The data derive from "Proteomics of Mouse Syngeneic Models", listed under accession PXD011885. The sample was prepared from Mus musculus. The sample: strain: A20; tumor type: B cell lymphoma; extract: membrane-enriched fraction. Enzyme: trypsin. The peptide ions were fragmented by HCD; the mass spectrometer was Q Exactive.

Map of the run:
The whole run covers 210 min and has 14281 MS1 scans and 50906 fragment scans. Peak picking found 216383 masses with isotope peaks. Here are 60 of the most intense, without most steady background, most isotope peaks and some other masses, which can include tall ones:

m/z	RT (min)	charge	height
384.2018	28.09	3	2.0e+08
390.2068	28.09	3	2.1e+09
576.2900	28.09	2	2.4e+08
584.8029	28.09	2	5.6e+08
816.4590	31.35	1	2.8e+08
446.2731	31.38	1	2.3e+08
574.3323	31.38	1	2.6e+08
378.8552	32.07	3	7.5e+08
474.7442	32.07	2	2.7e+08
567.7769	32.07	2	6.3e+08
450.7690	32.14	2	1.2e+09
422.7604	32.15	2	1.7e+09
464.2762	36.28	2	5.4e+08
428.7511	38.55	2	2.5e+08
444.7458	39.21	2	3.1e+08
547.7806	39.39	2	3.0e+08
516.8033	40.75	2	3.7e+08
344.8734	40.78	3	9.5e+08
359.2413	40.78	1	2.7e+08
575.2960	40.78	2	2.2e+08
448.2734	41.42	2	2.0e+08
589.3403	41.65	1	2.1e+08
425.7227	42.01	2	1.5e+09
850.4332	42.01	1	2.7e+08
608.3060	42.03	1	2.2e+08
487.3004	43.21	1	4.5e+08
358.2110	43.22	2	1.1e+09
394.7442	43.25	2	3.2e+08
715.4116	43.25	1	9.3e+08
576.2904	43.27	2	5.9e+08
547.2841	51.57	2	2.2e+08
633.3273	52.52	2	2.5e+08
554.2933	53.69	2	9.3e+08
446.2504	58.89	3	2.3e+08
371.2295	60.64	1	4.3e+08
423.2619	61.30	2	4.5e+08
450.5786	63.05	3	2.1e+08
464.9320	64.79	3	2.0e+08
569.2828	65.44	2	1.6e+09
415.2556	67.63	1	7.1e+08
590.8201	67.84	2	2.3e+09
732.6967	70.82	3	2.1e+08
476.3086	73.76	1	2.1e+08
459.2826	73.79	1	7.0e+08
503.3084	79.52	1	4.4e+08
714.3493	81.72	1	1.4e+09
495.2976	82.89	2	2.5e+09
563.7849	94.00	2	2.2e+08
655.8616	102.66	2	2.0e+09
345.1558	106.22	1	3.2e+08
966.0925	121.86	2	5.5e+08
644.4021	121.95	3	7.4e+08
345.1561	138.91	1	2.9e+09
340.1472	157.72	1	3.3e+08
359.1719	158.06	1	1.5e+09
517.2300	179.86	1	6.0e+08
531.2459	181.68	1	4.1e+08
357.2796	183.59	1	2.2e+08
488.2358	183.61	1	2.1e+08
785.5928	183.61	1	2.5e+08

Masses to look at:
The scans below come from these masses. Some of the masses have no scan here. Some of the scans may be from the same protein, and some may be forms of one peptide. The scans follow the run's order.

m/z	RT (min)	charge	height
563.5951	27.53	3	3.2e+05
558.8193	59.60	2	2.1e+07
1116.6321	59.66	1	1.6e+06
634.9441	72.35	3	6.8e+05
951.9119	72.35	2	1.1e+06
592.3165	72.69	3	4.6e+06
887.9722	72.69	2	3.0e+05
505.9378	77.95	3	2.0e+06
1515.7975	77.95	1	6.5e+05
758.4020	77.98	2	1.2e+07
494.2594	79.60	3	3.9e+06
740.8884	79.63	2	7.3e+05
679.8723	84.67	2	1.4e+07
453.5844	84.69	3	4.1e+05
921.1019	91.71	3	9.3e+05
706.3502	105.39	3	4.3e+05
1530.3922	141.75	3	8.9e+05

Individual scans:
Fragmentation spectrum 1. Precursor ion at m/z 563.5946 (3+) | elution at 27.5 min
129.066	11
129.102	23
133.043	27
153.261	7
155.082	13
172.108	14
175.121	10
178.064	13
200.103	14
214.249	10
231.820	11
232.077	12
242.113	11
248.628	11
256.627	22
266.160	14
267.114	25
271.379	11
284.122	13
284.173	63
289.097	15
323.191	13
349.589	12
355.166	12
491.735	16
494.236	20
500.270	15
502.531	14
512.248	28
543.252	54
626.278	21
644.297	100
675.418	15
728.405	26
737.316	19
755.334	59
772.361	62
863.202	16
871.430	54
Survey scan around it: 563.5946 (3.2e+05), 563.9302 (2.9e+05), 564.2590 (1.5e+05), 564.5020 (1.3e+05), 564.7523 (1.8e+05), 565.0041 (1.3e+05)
Proposed sequence: QATASAC[Carbamidomethyl]QVQTGSDHK
Certainty: 0.90
Runners-up: none
Explained peaks:
y1-H2O	129.102
imm(C(cam))	133.043
a2	172.108
b2	200.103
int. AC[Carbamidomethyl]	232.077
y2-H2O	266.160
b3-NH3	284.122
y2	284.173
int. C[Carbamidomethyl]Q	289.097
b4-NH3	355.166
y9-NH3++	491.735
b6-H2O	512.248
y5	543.252
y6	644.297
y7-NH3	755.334
y7	772.361
y8	871.430

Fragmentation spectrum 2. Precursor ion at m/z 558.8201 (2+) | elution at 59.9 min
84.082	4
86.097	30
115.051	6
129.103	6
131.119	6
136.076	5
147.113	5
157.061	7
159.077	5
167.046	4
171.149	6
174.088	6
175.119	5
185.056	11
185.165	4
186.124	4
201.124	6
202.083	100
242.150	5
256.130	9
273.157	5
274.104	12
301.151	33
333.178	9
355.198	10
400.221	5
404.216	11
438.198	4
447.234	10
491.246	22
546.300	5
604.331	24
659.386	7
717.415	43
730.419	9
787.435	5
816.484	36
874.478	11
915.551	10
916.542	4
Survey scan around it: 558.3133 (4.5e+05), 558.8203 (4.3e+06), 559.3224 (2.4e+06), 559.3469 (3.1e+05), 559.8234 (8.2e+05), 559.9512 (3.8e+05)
Proposed sequence: SNVVLLSAGEK
Certainty: 0.99
Runners-up: none
Explained peaks:
imm(K-NH3)	84.082
imm(L/I)	86.097
y1-H2O	129.103
y1	147.113
int. SA	159.077
a2	174.088
b2-NH3	185.056
int. LS	201.124
b2	202.083
a3	273.157
b3	301.151
y3	333.178
b4	400.221
y4	404.216
y5	491.246
y6	604.331
y7	717.415
y8	816.484
y9	915.551

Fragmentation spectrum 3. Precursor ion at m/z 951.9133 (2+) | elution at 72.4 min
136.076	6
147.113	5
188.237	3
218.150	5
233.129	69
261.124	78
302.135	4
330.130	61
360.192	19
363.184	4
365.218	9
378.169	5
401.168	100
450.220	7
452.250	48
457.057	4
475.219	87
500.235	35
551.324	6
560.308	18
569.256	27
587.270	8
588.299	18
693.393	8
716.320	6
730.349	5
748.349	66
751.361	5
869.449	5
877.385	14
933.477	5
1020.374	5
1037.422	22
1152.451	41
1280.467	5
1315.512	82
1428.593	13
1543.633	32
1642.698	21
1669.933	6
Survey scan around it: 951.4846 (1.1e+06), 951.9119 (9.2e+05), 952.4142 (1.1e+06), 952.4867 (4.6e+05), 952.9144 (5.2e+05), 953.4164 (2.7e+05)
Proposed sequence: PYVDIYDC[Carbamidomethyl]EPSNSSEK
Certainty: 0.99
Runners-up: none
Explained peaks:
imm(Y)	136.076
y1	147.113
a2	233.129
b2	261.124
b3	360.192
y3	363.184
int. YVD	378.169
y4	450.220
b4	475.219
a5	560.308
b5	588.299
y7	748.349
b6	751.361
y8	877.385
y9	1037.422
y10	1152.451
y11	1315.512
y12	1428.593
y13	1543.633
y14	1642.698

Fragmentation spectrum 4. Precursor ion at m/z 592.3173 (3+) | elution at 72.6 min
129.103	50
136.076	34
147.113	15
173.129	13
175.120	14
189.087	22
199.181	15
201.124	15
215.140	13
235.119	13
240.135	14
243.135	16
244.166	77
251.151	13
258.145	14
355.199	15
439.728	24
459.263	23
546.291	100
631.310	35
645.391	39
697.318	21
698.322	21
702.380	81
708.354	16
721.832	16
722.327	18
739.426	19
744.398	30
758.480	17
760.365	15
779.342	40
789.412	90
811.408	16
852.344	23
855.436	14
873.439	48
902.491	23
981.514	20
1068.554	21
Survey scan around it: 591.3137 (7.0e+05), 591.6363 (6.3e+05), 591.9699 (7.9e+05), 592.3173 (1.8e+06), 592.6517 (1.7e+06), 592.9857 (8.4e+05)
Proposed sequence: MKEEIIELSGVSSQPK
Certainty: 0.99
Runners-up: none
Explained peaks:
y1-H2O	129.103
y1	147.113
int. LS-CO	173.129
int. LS	201.124
int. EI-CO	215.140
int. KE-H2O	240.135
int. EI	243.135
y2	244.166
int. KE	258.145
y3-NH3	355.199
y5	546.291
b5	631.310
y7	702.380
b6	744.398
y8	789.412
b7-H2O	855.436
b7	873.439
y9	902.491

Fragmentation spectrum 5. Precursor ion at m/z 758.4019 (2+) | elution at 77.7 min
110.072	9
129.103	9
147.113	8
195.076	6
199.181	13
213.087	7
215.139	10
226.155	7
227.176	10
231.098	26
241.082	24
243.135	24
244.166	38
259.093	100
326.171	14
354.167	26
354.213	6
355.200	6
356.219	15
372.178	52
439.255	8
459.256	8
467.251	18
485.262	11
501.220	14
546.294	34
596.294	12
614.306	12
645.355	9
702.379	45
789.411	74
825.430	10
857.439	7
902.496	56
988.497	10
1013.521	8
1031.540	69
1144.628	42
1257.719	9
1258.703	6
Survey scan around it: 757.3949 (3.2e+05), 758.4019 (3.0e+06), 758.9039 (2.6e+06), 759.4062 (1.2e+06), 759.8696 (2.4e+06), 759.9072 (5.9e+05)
Against scan 4, this peptide measures about 259.14 Da lighter. Shared peaks include scan 4's y1, y2, y5, y7, y8 and y9. Shifted by that mass: that scan's b5 to 372.178 (b3 here), b6 to 485.262 (b4 here), b7 to 614.306 (b5 here).
Proposed sequence: EEIIELSGVSSQPK
Certainty: 0.99
Runners-up: none
Explained peaks:
y1-H2O	129.103
y1	147.113
int. II-CO	199.181
int. EI-CO	215.139
y2-H2O	226.155
int. II	227.176
a2	231.098
b2-H2O	241.082
int. EI	243.135
y2	244.166
b2	259.093
b3-H2O	354.167
y3-H2O	354.213
y3-NH3	355.200
int. EII	356.219
b3	372.178
y4	459.256
b4-H2O	467.251
b4	485.262
y5	546.294
b5-H2O	596.294
b5	614.306
y6	645.355
y7	702.379
y8	789.411
y9	902.496
y10-H2O	1013.521
y10	1031.540
y11	1144.628
y12	1257.719

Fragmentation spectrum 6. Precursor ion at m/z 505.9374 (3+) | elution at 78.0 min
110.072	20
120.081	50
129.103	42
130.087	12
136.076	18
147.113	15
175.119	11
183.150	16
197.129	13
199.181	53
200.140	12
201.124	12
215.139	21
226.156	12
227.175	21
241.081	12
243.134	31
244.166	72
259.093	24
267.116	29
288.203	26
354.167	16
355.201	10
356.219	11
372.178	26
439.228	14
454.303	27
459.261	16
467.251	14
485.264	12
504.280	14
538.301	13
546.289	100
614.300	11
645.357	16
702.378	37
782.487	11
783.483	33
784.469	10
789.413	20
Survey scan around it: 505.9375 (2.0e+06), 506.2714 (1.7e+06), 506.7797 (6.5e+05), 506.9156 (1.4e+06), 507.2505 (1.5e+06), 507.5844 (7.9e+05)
The same neutral mass as scan 5, in a different charge state and at about the same time. Shared peaks include scan 5's b5, y1, y2, y4, y5, y6, y7 and y8.
Proposed sequence: EEIIELSGVSSQPK
Certainty: 0.99
Runners-up: none
Explained peaks:
y1-H2O	129.103
y1-NH3	130.087
y1	147.113
int. II-CO	199.181
int. LS	201.124
int. EI-CO	215.139
y2-H2O	226.156
int. II	227.175
b2-H2O	241.081
int. EI	243.134
y2	244.166
b2	259.093
b3-H2O	354.167
y3-NH3	355.201
int. EII	356.219
b3	372.178
y4	459.261
b4-H2O	467.251
b4	485.264
y5	546.289
b5	614.300
y6	645.357
y7	702.378
y8	789.413

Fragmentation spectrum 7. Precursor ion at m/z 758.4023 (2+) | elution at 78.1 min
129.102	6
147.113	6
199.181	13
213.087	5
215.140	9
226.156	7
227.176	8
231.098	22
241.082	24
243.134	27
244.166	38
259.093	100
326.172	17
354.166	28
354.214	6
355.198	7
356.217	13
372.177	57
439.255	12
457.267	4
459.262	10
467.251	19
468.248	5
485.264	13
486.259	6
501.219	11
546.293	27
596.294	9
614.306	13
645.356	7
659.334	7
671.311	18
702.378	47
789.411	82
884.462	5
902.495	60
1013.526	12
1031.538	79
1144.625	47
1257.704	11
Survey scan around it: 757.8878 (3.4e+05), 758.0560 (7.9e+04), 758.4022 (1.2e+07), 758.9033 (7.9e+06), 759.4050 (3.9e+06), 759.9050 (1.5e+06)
Same neutral mass as scan 6, in a different charge state and at about the same time. The peaks in common include scan 6's b5, y1, y2, y4, y5, y6, y7 and y8.
Proposed sequence: EEIIELSGVSSQPK
Certainty: 0.99
Runners-up: none
Explained peaks:
y1-H2O	129.102
y1	147.113
int. II-CO	199.181
int. EI-CO	215.140
y2-H2O	226.156
int. II	227.176
a2	231.098
b2-H2O	241.082
int. EI	243.134
y2	244.166
b2	259.093
b3-H2O	354.166
y3-H2O	354.214
y3-NH3	355.198
int. EII	356.217
b3	372.177
a4	457.267
y4	459.262
b4-H2O	467.251
b4	485.264
y5	546.293
b5-H2O	596.294
b5	614.306
y6	645.356
y7	702.378
y8	789.411
y9	902.495
y10-H2O	1013.526
y10	1031.538
y11	1144.625
y12	1257.704

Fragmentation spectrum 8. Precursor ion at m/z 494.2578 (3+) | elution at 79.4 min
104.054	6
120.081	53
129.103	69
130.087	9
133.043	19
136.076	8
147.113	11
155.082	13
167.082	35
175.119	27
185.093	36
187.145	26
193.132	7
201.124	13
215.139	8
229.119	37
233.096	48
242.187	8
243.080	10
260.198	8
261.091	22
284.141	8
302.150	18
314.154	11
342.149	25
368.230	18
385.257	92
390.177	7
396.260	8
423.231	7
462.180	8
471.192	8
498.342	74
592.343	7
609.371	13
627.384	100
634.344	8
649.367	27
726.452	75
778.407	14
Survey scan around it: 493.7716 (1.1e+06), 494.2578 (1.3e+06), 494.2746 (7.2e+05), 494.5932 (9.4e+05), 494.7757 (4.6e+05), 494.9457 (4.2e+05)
Proposed sequence: KIPGFC[Carbamidomethyl]EGGFQIK
Certainty: 0.90
Runners-up: none
Explained peaks:
imm(F)	120.081
y1-H2O	129.103
y1-NH3	130.087
imm(C(cam))	133.043
y1	147.113
b2	242.187
y2	260.198
b4	396.260
y5	592.343
y6	649.367
y7	778.407

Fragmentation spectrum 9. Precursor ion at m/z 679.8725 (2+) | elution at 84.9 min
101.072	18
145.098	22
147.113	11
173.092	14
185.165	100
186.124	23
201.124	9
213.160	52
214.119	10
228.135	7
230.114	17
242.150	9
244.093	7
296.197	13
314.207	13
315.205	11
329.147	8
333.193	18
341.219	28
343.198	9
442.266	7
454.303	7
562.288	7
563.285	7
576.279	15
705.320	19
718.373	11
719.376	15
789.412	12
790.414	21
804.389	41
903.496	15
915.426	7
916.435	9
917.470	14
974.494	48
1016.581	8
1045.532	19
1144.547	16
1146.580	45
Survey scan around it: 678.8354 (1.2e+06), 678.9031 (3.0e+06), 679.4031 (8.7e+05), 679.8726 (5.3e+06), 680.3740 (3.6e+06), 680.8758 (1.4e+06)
Proposed sequence: LVTAGIVENEWK
Certainty: 0.99
Runners-up: none
Explained peaks:
int. TA-CO	145.098
y1	147.113
int. TA	173.092
a2	185.165
int. VT	201.124
b2	213.160
int. TAG	230.114
int. AGI	242.150
int. EN	244.093
b3-H2O	296.197
b3	314.207
y2	333.193
int. TAGI	343.198
b5	442.266
y4	576.279
y5	705.320
y6	804.389
y7	917.470
y8	974.494
y9	1045.532
y10	1146.580
Likely interfering peptide: IVQLLAGVADQTK/2 at m/z 678.40, with b3 341.219, b4 454.303, y7 718.373, y8 789.412

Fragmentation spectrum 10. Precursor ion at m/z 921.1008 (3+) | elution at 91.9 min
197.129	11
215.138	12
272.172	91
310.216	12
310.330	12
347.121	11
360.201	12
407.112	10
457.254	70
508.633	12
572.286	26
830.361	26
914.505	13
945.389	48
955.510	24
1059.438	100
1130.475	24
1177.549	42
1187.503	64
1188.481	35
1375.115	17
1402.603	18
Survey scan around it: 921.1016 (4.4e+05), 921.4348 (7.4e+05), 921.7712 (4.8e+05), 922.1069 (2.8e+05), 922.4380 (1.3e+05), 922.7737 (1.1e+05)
Proposed sequence: LTLSGSDSVILGDTTNGANDEEDGQPR
Certainty: 0.90
Runners-up: none
Explained peaks:
b2-H2O	197.129
b2	215.138
y2	272.172
b3-H2O	310.216
int. SGSD	347.121
y4	457.254
y5	572.286
y7	830.361
y8	945.389
b10-H2O	955.510
y9	1059.438
y10	1130.475
y11	1187.503
y13	1402.603

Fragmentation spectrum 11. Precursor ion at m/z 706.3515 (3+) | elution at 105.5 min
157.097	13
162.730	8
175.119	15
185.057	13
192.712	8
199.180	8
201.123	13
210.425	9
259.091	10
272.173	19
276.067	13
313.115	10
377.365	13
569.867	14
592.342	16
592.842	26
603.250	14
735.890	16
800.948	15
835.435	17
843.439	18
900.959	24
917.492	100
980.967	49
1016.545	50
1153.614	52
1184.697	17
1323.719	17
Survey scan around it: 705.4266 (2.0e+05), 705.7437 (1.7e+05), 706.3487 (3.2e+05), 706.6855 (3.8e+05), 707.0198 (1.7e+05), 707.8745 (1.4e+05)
Proposed sequence: GVC[Carbamidomethyl]DQSFGIHVAELANFPR
Certainty: 0.99
Runners-up: none
Explained peaks:
b2	157.097
y1	175.119
y2	272.173
int. C[Carbamidomethyl]D	276.067
y13++	735.890
y15++	843.439
y16++	900.959
y8	917.492
y17++	980.967
y9	1016.545
y10	1153.614
y12	1323.719

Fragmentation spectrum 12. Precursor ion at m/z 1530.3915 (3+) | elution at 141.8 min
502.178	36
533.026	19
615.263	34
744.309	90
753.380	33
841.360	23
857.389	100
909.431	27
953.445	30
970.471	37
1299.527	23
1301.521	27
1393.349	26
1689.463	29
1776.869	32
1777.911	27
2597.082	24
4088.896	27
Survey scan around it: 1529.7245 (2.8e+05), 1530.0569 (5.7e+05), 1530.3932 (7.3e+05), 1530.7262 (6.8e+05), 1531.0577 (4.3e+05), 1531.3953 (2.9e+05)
Proposed sequence: NEEEIEIIPVQEEEEEEAEINFPAPPQEQESLPVENEIAP via the M+2 peak
Certainty: 0.55
Runners-up: something unlisted (confidence 0.45)
Explained peaks:
b4	502.178
b5	615.263
b6	744.309
y7-H2O	753.380
b7	857.389
b8-NH3	953.445
b8	970.471
y16	1776.869

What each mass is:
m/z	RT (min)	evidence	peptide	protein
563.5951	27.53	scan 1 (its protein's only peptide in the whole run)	QATASAC[Carbamidomethyl]QVQTGSDHK	Git2 (rests on one peptide)
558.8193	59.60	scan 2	SNVVLLSAGEK	Ms4a1
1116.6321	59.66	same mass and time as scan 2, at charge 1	SNVVLLSAGEK	Ms4a1
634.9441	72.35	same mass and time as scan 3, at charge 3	PYVDIYDC[Carbamidomethyl]EPSNSSEK	Ms4a1
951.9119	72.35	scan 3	PYVDIYDC[Carbamidomethyl]EPSNSSEK	Ms4a1
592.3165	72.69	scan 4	MKEEIIELSGVSSQPK	Ms4a1
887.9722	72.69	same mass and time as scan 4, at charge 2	MKEEIIELSGVSSQPK	Ms4a1
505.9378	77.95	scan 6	EEIIELSGVSSQPK	Ms4a1
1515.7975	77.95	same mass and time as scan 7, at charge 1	EEIIELSGVSSQPK	Ms4a1
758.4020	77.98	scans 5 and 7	EEIIELSGVSSQPK	Ms4a1
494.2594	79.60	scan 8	KIPGFC[Carbamidomethyl]EGGFQIK	Serinc3
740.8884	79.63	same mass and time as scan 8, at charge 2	KIPGFC[Carbamidomethyl]EGGFQIK	Serinc3
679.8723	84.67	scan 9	LVTAGIVENEWK	Ms4a1
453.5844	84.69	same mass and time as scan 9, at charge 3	LVTAGIVENEWK	Ms4a1
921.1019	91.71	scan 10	LTLSGSDSVILGDTTNGANDEEDGQPR	Serinc3
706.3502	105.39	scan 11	GVC[Carbamidomethyl]DQSFGIHVAELANFPR	Msh2
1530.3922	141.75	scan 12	NEEEIEIIPVQEEEEEEAEINFPAPPQEQESLPVENEIAP via the M+2 peak (uncertain)	Ms4a1, if the peptide is right

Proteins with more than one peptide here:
- Scans 2, 3, 4, 5, 6, 7 and 9: 5 peptides of B-lymphocyte antigen CD20 (Ms4a1, P19437). These scans cover residues 154-169, 200-211, 219-229 and 236-251 of its 291 residues. Scan 12 may belong here too.
- Scans 8 and 10: 2 peptides of Serine incorporator 3 (Serinc3, Q9QZI9). These scans cover residues 67-79 and 364-390 of its 472 residues.